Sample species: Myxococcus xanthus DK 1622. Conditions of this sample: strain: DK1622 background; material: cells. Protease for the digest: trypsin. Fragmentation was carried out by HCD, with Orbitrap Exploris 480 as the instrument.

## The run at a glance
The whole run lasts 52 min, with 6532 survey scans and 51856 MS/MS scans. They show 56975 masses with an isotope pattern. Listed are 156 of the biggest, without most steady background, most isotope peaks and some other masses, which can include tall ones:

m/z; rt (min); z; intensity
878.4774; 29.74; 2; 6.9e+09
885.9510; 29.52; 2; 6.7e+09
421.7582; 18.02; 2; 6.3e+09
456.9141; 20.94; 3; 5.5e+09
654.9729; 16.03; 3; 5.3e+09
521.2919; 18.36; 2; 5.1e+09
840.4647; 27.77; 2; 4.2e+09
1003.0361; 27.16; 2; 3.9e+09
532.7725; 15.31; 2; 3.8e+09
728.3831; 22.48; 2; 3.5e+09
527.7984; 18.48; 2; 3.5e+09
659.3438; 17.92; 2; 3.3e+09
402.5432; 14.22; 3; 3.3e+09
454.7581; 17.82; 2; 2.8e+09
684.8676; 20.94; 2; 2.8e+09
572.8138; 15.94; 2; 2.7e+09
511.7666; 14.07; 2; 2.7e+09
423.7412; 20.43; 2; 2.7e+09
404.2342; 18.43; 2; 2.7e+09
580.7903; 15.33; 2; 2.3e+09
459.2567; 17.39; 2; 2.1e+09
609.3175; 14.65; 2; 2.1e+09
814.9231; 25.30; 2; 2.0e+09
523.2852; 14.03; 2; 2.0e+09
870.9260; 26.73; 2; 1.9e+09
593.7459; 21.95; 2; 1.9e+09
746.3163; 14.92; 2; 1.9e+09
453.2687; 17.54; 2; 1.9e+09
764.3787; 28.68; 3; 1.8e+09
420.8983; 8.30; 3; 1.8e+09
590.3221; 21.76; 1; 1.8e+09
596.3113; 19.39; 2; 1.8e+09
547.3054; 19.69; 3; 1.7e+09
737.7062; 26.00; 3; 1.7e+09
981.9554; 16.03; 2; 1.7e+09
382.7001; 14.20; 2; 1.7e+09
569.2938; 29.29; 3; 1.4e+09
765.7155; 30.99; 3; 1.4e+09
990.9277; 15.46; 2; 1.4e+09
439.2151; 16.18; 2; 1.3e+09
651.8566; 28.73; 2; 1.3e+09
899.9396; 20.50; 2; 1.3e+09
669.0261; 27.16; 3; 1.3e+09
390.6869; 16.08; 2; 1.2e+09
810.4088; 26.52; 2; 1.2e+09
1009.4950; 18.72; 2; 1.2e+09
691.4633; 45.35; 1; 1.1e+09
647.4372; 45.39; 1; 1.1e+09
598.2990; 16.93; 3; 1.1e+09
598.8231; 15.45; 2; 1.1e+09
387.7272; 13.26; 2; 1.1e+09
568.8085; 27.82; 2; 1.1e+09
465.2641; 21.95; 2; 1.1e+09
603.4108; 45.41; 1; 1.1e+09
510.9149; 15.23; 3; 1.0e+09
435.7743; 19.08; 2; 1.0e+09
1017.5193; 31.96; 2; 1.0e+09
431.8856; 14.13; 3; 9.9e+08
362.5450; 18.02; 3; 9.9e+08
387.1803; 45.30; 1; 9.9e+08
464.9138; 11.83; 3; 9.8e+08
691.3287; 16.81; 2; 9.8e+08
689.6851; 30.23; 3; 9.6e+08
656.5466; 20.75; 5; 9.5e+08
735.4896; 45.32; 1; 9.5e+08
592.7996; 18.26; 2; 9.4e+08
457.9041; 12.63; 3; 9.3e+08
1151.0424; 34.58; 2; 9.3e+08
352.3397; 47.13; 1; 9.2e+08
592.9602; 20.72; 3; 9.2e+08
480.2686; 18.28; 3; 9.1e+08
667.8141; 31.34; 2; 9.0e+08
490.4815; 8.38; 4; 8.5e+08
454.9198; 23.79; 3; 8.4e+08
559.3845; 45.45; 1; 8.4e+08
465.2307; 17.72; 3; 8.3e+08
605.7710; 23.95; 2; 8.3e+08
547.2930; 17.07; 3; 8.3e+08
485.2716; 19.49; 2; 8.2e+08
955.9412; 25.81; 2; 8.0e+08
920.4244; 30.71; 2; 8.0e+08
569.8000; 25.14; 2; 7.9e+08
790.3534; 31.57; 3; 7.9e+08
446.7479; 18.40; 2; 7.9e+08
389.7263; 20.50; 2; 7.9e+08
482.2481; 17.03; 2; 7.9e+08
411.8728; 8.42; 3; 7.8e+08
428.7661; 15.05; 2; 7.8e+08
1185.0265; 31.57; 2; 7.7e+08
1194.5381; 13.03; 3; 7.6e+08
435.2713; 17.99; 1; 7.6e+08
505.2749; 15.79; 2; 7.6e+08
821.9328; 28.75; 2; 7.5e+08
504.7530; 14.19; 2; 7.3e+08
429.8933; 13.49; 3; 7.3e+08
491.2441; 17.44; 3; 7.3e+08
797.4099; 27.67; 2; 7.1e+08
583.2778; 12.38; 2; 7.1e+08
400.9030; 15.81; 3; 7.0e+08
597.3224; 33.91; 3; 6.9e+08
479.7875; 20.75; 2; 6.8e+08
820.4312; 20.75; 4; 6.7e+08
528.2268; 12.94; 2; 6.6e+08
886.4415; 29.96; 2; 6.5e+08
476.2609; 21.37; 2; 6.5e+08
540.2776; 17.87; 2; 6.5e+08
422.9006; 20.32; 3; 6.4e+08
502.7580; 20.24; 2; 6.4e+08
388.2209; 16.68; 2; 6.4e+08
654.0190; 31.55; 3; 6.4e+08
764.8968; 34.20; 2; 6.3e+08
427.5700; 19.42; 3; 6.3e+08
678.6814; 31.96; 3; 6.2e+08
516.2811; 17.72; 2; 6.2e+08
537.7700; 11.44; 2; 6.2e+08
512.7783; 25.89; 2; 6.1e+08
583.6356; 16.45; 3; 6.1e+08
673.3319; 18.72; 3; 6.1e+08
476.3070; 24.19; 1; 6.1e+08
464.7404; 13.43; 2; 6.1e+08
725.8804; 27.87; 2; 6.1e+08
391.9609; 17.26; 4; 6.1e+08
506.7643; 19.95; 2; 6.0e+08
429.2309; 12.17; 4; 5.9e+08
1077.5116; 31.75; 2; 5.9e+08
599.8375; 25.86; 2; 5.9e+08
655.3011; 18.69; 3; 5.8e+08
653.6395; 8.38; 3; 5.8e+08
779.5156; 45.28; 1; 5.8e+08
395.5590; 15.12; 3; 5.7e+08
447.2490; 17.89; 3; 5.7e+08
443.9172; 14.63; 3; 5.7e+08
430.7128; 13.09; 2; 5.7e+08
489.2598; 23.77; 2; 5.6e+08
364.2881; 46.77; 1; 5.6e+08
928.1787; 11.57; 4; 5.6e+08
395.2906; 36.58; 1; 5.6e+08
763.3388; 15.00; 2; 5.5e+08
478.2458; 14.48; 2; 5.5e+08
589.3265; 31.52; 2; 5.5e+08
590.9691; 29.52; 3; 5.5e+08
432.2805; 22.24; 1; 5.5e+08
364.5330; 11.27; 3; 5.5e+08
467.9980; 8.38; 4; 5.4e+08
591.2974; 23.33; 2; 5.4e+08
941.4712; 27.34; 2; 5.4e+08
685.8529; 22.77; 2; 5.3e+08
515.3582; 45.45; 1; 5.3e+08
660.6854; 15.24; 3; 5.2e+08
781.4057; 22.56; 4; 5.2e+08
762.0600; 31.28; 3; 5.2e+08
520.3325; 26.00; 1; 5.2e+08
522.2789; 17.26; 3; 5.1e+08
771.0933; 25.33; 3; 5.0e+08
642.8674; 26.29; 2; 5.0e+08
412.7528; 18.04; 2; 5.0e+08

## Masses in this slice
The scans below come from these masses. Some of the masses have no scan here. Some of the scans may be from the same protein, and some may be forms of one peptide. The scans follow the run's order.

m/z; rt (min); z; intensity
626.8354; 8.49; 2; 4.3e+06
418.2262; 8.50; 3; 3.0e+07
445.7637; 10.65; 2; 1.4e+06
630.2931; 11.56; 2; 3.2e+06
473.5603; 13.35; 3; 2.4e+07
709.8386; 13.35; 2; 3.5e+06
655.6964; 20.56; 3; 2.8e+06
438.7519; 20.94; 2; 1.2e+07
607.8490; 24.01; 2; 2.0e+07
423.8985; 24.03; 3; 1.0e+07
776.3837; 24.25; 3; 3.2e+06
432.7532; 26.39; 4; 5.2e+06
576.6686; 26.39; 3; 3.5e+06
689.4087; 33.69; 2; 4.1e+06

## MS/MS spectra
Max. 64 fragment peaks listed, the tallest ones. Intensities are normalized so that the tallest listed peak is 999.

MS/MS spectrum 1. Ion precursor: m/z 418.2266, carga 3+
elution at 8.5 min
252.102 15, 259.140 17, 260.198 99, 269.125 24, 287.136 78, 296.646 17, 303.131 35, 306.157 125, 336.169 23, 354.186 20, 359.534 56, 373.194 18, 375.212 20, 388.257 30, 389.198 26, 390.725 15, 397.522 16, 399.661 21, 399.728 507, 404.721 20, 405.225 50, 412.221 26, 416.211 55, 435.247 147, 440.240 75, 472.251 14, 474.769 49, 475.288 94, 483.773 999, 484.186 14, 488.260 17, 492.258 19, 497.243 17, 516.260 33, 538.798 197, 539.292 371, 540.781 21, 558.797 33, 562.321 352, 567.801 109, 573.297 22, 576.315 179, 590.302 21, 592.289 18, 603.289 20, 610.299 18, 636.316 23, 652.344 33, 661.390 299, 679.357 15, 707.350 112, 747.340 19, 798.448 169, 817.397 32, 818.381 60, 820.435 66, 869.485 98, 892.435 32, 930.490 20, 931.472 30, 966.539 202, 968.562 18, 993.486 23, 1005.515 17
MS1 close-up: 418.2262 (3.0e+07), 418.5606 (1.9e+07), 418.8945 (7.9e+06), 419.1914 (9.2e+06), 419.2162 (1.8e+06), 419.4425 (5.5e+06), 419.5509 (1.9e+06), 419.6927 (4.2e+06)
Peptide matches:
1) TGQPAHVSSGALK (prob. 0.99)
Protein: DUF1611 domain-containing protein (MXAN_5109, Q1D260)
Fragment assignments:
483.773,y10++
399.728,y8++
539.292,y11-NH3++
562.321,y6
661.390,y7
966.539,y10
538.798,y11-H2O++
576.315,y12++
798.448,y8
435.247,y9++
306.157,int(PAH)
567.801,y12-NH3++
260.198,y2
869.485,y9
475.288,y5
287.136,b3
405.225,int(PAHV)
474.769,y10-H2O++
303.131,int(SSGA)
388.257,y4
412.221,prec-H2O+++
269.125,b3-H2O
993.486,b11
492.258,int(PAHVS)
592.289,b6
497.243,b11++
296.646,b6++
259.140,a3
390.725,y8-H2O++

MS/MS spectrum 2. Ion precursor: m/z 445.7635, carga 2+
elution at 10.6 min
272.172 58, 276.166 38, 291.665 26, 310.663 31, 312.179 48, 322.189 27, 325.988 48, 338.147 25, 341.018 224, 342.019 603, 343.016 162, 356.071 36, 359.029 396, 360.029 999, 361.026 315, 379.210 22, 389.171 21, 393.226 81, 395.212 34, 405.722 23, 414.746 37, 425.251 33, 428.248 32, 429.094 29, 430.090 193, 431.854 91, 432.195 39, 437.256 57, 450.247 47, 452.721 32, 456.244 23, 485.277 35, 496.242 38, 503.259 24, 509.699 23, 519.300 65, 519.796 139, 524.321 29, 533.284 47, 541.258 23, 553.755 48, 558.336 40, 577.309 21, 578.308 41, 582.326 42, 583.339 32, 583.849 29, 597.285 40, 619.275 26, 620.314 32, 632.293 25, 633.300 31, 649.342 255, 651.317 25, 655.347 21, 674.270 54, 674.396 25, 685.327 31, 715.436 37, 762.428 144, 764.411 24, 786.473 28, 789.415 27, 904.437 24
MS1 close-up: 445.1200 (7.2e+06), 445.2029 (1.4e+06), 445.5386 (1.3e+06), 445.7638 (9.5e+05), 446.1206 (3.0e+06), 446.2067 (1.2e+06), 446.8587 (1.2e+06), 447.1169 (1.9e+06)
Peptide matches:
1) KLAQAGFR (prob. 0.90)
Protein: DUF1611 domain-containing protein (MXAN_5109, Q1D260)
Fragment assignments:
649.342,y6
762.428,y7
437.256,prec-NH3++
450.247,y4
578.308,y5
276.166,b6-H2O++
322.189,y2
379.210,y3

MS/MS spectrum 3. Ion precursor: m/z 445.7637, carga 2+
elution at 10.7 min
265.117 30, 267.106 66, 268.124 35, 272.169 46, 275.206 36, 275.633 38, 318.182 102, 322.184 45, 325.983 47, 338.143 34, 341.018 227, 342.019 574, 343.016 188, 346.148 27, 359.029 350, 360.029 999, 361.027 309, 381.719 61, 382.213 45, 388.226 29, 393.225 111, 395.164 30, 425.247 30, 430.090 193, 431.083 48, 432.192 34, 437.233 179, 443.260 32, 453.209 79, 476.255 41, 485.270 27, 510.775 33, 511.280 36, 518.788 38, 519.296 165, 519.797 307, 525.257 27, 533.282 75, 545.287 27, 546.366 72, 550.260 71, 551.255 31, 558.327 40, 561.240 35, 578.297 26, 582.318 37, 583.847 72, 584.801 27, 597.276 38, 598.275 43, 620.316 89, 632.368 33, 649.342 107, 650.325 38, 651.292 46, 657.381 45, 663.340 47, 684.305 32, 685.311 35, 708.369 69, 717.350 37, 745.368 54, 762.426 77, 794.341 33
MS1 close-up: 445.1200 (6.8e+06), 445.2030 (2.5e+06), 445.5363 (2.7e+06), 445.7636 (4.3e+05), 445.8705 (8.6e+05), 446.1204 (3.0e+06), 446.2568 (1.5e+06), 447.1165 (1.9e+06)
Same precursor as scan 2 and at about the same time. Recurring here: scan 2's y2, y5, y6 and y7.
Peptide matches:
1) KLAQAGFR (prob. 0.90)
Protein: DUF1611 domain-containing protein (MXAN_5109, Q1D260)
Fragment assignments:
649.342,y6
762.426,y7
381.719,y7++
322.184,y2
578.297,y5
Another precursor seems to contribute: AEHGPSASGM(ox)AFR/3 at m/z 445.20, with b3 338.143, y3 393.225, b4 395.164, b9 794.341

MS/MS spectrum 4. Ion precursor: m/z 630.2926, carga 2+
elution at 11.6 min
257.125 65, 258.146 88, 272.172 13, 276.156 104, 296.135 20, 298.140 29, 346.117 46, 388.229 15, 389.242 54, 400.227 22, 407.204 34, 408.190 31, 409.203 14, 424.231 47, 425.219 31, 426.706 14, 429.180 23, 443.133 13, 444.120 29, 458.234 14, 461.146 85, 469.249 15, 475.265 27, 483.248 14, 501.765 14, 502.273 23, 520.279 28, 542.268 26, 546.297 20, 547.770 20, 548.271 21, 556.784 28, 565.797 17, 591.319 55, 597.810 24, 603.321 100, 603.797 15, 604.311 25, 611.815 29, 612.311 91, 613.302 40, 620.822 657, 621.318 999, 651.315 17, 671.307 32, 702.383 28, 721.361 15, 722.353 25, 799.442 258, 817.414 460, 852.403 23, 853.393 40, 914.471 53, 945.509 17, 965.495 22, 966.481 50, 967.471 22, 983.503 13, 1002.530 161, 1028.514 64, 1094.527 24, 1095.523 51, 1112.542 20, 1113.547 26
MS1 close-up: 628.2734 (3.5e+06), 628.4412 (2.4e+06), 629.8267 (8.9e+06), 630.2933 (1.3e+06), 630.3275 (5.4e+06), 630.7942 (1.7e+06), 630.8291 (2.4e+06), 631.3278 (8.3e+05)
Peptide matches:
1) C(cam)ANDPVGASGGVR (prob. 0.99)
Protein: DUF1611 domain-containing protein (MXAN_5109, Q1D260)
Fragment assignments:
799.442,y9
603.321,y7
461.146,b4
1028.514,y11
914.471,y10
346.117,b3
444.120,b4-NH3
702.383,y8
475.265,y5
400.227,y9++
546.297,y6
388.229,y4
458.234,y5-NH3
443.133,b4-H2O

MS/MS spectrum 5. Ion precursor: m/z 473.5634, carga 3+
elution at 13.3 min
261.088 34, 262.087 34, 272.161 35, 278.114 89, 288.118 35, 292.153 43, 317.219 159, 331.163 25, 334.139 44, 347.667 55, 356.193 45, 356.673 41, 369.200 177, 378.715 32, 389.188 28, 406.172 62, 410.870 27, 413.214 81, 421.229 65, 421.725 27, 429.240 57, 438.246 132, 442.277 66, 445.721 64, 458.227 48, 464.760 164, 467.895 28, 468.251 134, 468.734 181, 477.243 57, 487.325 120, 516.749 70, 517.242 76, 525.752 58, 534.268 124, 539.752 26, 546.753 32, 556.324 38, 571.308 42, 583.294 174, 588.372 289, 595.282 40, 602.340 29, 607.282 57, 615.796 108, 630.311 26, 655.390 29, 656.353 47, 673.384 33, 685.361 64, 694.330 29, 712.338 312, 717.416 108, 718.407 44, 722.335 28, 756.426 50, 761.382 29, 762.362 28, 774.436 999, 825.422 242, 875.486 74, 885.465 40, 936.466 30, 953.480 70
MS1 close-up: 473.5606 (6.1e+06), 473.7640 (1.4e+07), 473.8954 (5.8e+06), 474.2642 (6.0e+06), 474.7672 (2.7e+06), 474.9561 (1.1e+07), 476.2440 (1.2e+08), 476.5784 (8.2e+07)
Peptide matches:
1) STYNQLEDVHGR (prob. 0.90)
Protein: DUF1611 domain-containing protein (MXAN_5109, Q1D260)
Fragment assignments:
712.338,y6
825.422,y7
468.734,y8-NH3++
369.200,y3
583.294,y5
534.268,y9++
615.796,y10++
413.214,y7++
953.480,y8
406.172,int(YNQ)
525.752,y9-NH3++
607.282,y10-NH3++
477.243,y8++
347.667,y6-H2O++
356.193,int(NQL)
334.139,b3-H2O
292.153,y5++
356.673,y6++
694.330,y6-H2O
410.870,y10+++
Another precursor seems to contribute: ATGETGIIGK/2 at m/z 473.76, with y3 317.219, y5 487.325, y6 588.372, b7 630.311, y7 717.416, y8 774.436, y9 875.486

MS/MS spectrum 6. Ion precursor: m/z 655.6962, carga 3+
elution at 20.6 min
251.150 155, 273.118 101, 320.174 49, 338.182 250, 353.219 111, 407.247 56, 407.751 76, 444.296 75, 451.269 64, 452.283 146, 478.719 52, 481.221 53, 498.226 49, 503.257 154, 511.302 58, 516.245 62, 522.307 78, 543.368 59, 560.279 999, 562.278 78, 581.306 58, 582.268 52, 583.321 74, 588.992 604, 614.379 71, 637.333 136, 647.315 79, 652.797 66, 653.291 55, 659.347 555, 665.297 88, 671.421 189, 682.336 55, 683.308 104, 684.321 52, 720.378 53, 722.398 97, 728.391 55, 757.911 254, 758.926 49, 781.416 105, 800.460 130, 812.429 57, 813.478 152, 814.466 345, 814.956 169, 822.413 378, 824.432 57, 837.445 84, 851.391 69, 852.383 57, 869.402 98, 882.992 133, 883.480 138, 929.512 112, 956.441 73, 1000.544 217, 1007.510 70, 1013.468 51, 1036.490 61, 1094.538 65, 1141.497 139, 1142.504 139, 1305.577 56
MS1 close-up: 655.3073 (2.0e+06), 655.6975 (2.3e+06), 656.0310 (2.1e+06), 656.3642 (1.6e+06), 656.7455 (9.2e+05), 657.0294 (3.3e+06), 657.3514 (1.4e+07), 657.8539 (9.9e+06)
Peptide matches:
1) TVHLASEVKAEEGAVVAVR (prob. 0.99)
Protein: DUF1611 domain-containing protein (MXAN_5109, Q1D260)
Fragment assignments:
588.992,y17+++
814.466,y16++
757.911,y15++
338.182,b3
1000.544,y10
671.421,y7
882.992,y17++
800.460,y8
929.512,y9
722.398,y14++
837.445,b8
522.307,b5
444.296,y4
583.321,b11++
451.269,b4
543.368,y5
720.378,b7-H2O
320.174,b3-H2O
Another precursor seems to contribute: NAHSATTWSGQYVGGAEAR/3 at m/z 654.97, with b5 481.221, y5 503.257, y6 560.279, b6 582.268, y7 659.347, y8 822.413

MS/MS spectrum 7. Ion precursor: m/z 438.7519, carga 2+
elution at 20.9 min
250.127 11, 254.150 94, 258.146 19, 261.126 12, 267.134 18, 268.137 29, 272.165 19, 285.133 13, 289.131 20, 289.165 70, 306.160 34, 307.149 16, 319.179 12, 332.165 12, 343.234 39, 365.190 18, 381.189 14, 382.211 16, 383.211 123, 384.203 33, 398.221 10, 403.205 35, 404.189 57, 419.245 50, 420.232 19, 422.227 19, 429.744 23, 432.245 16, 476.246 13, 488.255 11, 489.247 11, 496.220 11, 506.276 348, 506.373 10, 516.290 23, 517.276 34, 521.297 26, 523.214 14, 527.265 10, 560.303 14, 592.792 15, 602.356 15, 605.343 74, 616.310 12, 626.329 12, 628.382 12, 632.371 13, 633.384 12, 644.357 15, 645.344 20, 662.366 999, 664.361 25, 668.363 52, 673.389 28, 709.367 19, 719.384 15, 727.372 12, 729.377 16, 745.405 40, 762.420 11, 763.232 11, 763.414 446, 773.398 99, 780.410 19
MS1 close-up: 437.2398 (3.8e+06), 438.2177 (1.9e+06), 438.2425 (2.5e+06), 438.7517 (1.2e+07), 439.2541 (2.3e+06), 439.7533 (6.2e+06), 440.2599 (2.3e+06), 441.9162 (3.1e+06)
Peptide matches:
1) LTGVSLMR (prob. 0.99)
Protein: DUF1611 domain-containing protein (MXAN_5109, Q1D260)
Fragment assignments:
662.366,y6
763.414,y7
506.276,y4
254.150,b3-H2O
605.343,y5
419.245,y3
745.405,y7-H2O
306.160,y2
429.744,prec-H2O++
645.344,y6-NH3
289.131,y2-NH3
258.146,int(TGV)
382.211,y7++
644.357,y6-H2O
332.165,int(SLM)
489.247,y4-NH3
Another precursor seems to contribute: VFHIETALNNR/3 at m/z 438.57, with b3 384.203, y3 403.205, y4 516.290, b5 626.329

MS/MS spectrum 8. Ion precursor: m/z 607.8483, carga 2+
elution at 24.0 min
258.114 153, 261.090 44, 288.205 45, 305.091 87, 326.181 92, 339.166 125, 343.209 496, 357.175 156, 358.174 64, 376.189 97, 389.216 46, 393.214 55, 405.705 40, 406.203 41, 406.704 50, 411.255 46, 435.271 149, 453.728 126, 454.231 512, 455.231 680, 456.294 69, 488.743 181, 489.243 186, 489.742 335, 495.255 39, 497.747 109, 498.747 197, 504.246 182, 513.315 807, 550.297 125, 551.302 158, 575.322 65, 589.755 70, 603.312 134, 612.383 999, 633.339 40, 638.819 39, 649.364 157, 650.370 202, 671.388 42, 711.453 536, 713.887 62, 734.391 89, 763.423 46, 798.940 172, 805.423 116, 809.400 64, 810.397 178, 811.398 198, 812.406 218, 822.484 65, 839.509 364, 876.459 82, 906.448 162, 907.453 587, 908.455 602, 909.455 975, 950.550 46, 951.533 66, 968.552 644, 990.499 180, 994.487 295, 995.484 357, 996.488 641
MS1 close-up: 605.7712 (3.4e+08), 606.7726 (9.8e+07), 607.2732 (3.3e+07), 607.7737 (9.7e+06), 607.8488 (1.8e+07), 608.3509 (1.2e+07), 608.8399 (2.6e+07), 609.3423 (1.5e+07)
Peptide matches:
1) FVEQVVGIPAR (prob. 0.99)
Protein: DUF1611 domain-containing protein (MXAN_5109, Q1D260)
Fragment assignments:
612.383,y6
513.315,y5
968.552,y9
711.453,y7
343.209,y3
839.509,y8
504.246,b4
357.175,int(VEQ)
603.312,b5
339.166,int(VEQ-H2O)
376.189,b3
326.181,y3-NH3
456.294,y4
951.533,b9-H2O
822.484,y8-NH3
575.322,a5
358.174,b3-H2O
950.550,y9-H2O

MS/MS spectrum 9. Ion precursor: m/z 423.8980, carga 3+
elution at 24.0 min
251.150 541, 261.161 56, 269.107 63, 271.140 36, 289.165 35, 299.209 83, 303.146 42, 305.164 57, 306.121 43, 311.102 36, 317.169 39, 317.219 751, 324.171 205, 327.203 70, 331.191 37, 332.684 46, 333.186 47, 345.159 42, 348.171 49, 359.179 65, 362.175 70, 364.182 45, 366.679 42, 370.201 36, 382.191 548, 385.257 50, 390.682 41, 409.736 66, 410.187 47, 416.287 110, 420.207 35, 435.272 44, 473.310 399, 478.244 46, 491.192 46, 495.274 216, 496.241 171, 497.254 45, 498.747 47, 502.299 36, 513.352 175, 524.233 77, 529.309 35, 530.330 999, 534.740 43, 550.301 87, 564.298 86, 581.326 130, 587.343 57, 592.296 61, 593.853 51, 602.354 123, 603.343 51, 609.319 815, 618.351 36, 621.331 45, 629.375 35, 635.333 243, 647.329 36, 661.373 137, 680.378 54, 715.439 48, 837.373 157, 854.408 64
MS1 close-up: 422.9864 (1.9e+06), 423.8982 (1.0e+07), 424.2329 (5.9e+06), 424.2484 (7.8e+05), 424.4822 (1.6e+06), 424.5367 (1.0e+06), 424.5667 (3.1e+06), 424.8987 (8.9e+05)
Peptide matches:
1) LHMLNMGGVIGK (prob. 0.99)
Protein: DUF1611 domain-containing protein (MXAN_5109, Q1D260)
Fragment assignments:
530.330,y6
609.319,b5
317.219,y3
382.191,b3
251.150,b2
473.310,y5
495.274,b4
837.373,b8-NH3
661.373,y7
581.326,a5
416.287,y4
299.209,y3-H2O
327.203,int(GGVI)
362.175,b6-NH3++
854.408,b8
269.107,int(HM)
592.296,b5-NH3
305.164,b5++
364.182,b3-H2O
345.159,int(MGGV)
390.682,b7-NH3++
331.191,y7++

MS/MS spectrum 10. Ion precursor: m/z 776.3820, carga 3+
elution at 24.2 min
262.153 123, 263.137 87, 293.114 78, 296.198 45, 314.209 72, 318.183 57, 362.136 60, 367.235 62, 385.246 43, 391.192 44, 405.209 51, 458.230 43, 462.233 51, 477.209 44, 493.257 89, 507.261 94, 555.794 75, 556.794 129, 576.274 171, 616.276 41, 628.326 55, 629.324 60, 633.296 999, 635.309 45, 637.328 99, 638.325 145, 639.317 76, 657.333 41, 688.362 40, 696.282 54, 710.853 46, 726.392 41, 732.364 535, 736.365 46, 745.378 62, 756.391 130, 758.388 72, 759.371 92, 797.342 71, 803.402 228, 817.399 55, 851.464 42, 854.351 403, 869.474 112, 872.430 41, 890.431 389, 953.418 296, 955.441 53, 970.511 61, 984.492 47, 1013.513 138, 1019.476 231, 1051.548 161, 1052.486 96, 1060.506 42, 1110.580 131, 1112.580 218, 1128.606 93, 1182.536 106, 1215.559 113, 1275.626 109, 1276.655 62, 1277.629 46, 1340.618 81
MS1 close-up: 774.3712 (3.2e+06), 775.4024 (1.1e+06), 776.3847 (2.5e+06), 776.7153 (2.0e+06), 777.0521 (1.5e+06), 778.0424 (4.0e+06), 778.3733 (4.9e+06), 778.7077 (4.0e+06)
Peptide matches:
1) GTSSPVKC(cam)PVVYVVGTC(cam)MNSGK (prob. 0.90)
Protein: DUF1611 domain-containing protein (MXAN_5109, Q1D260)
Fragment assignments:
854.351,y8
953.418,y9
1112.580,b11
638.325,b12++
1013.513,b10
556.794,b11++
1215.559,y11
1275.626,b12
1052.486,y10
507.261,b10++
797.342,y7
629.324,b12-H2O++
817.399,b8
696.282,y6
405.209,y4
296.198,int(PVV)
477.209,y9++

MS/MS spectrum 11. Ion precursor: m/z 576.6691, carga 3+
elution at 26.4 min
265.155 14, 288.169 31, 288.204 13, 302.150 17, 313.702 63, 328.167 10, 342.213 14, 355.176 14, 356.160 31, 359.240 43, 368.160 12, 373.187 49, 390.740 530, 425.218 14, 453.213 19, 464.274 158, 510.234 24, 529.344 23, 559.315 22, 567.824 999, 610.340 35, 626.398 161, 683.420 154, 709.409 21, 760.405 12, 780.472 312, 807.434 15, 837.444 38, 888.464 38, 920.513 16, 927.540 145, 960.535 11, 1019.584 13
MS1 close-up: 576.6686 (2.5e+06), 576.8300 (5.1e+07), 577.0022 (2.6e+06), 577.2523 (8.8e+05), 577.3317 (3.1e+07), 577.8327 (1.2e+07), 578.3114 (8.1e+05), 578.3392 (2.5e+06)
Peptide matches:
1) LVTLHAGDIVVGALGHR (prob. 0.90)
Protein: DUF1611 domain-containing protein (MXAN_5109, Q1D260)
Fragment assignments:
464.274,y4-H2O
610.340,y6
709.409,y7
920.513,b9
807.434,b8
1019.584,b10
Another precursor seems to contribute: QPFPGPGLAIR/2 at m/z 576.83, with y2 288.204, y3 359.240, b3 373.187, y5 529.344, y6 626.398, y7 683.420, y8 780.472, y9 927.540

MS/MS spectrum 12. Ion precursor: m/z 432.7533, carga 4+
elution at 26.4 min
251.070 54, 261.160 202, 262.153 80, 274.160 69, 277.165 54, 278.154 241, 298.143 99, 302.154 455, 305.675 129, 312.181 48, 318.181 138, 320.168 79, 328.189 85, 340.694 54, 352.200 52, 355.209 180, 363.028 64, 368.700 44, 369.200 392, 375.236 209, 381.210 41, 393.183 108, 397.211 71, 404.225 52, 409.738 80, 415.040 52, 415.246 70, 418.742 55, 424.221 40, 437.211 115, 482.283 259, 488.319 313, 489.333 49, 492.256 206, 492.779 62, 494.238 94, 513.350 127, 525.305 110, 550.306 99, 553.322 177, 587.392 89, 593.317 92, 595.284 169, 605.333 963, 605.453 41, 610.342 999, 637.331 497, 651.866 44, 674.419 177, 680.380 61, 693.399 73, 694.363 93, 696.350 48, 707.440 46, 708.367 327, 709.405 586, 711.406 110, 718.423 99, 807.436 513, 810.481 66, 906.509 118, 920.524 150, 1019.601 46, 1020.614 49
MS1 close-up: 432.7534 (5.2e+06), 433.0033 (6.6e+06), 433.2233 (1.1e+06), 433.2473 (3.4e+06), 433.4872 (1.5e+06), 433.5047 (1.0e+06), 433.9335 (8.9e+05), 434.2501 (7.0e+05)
The same neutral mass as scan 11, in a different charge state and at about the same time. Recurring here: scan 11's b8, b9, b10, y6 and y7.
Peptide matches:
1) LVTLHAGDIVVGALGHR (prob. 0.99)
Protein: DUF1611 domain-containing protein (MXAN_5109, Q1D260)
Fragment assignments:
610.342,y6
709.405,y7
807.436,b8
369.200,y3
482.283,y4
355.209,y7++
553.322,y5
920.524,b9
305.675,y6++
593.317,y6-NH3
328.189,int(DIV)
277.165,y5++
404.225,b8++
352.200,int(TLH)
312.181,y2
1019.601,b10

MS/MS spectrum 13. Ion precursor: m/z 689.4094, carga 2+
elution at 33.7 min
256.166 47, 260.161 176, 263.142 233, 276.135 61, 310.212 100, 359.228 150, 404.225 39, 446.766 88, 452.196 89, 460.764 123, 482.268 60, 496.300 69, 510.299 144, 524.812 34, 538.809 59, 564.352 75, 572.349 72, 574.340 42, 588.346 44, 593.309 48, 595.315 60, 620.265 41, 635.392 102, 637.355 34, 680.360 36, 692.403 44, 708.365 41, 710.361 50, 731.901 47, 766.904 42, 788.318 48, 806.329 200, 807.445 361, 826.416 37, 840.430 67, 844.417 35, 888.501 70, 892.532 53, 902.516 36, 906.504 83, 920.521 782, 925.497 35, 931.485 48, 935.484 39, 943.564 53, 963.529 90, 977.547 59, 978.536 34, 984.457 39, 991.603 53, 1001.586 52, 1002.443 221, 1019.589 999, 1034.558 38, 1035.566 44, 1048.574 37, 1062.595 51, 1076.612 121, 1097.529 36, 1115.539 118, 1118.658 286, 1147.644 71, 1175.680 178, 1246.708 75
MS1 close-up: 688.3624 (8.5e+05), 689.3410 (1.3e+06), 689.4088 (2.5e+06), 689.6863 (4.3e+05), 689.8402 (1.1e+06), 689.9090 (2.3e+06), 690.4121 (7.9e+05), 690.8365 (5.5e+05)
Relative to scan 12, this peptide measures about 350.18 Da lighter. The peaks in common include scan 12's b8, b8++, b9 and b10. Shifted by that mass: scan 12's y6 to 260.161 (y3 here), y7 to 359.228 (y4 here).
Peptide matches:
1) LVTLHAGDIVVGAL (prob. 0.99)
Protein: DUF1611 domain-containing protein (MXAN_5109, Q1D260)
Fragment assignments:
1019.589,b10
920.521,b9
807.445,b8
1118.658,b11
1175.680,b12
260.161,y3
359.228,y4
510.299,b10++
460.764,b9++
635.392,b6
564.352,b5
1246.708,b13
1147.644,y12-H2O
892.532,a9
1001.586,b10-H2O
256.166,int(VVG)
692.403,b7
588.346,b12++
404.225,b8++
902.516,b9-H2O

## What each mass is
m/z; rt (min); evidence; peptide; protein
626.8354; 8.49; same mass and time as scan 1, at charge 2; TGQPAHVSSGALK; DUF1611 domain-containing protein (Q1D260)
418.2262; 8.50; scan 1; TGQPAHVSSGALK; DUF1611 domain-containing protein (Q1D260)
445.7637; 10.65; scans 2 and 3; KLAQAGFR; DUF1611 domain-containing protein (Q1D260)
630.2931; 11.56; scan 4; C(cam)ANDPVGASGGVR; DUF1611 domain-containing protein (Q1D260)
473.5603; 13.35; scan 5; STYNQLEDVHGR; DUF1611 domain-containing protein (Q1D260)
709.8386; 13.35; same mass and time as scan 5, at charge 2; STYNQLEDVHGR; DUF1611 domain-containing protein (Q1D260)
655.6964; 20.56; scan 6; TVHLASEVKAEEGAVVAVR; DUF1611 domain-containing protein (Q1D260)
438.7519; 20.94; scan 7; LTGVSLMR; DUF1611 domain-containing protein (Q1D260)
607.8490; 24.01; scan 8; FVEQVVGIPAR; DUF1611 domain-containing protein (Q1D260)
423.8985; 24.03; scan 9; LHMLNMGGVIGK; DUF1611 domain-containing protein (Q1D260)
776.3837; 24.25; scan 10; GTSSPVKC(cam)PVVYVVGTC(cam)MNSGK; DUF1611 domain-containing protein (Q1D260)
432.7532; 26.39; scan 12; LVTLHAGDIVVGALGHR; DUF1611 domain-containing protein (Q1D260)
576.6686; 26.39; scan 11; LVTLHAGDIVVGALGHR; DUF1611 domain-containing protein (Q1D260)
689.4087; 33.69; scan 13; LVTLHAGDIVVGAL; DUF1611 domain-containing protein (Q1D260)

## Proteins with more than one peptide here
- Scans 1, 2, 3, 4, 5, 6, 7, 8, 9, 10, 11, 12 and 13: 11 peptides of DUF1611 domain-containing protein (MXAN_5109, Q1D260). These scans cover residues 20-38, 44-72, 92-103, 133-167, 177-184, 190-197, 278-290 and 316-326 of its 353 residues.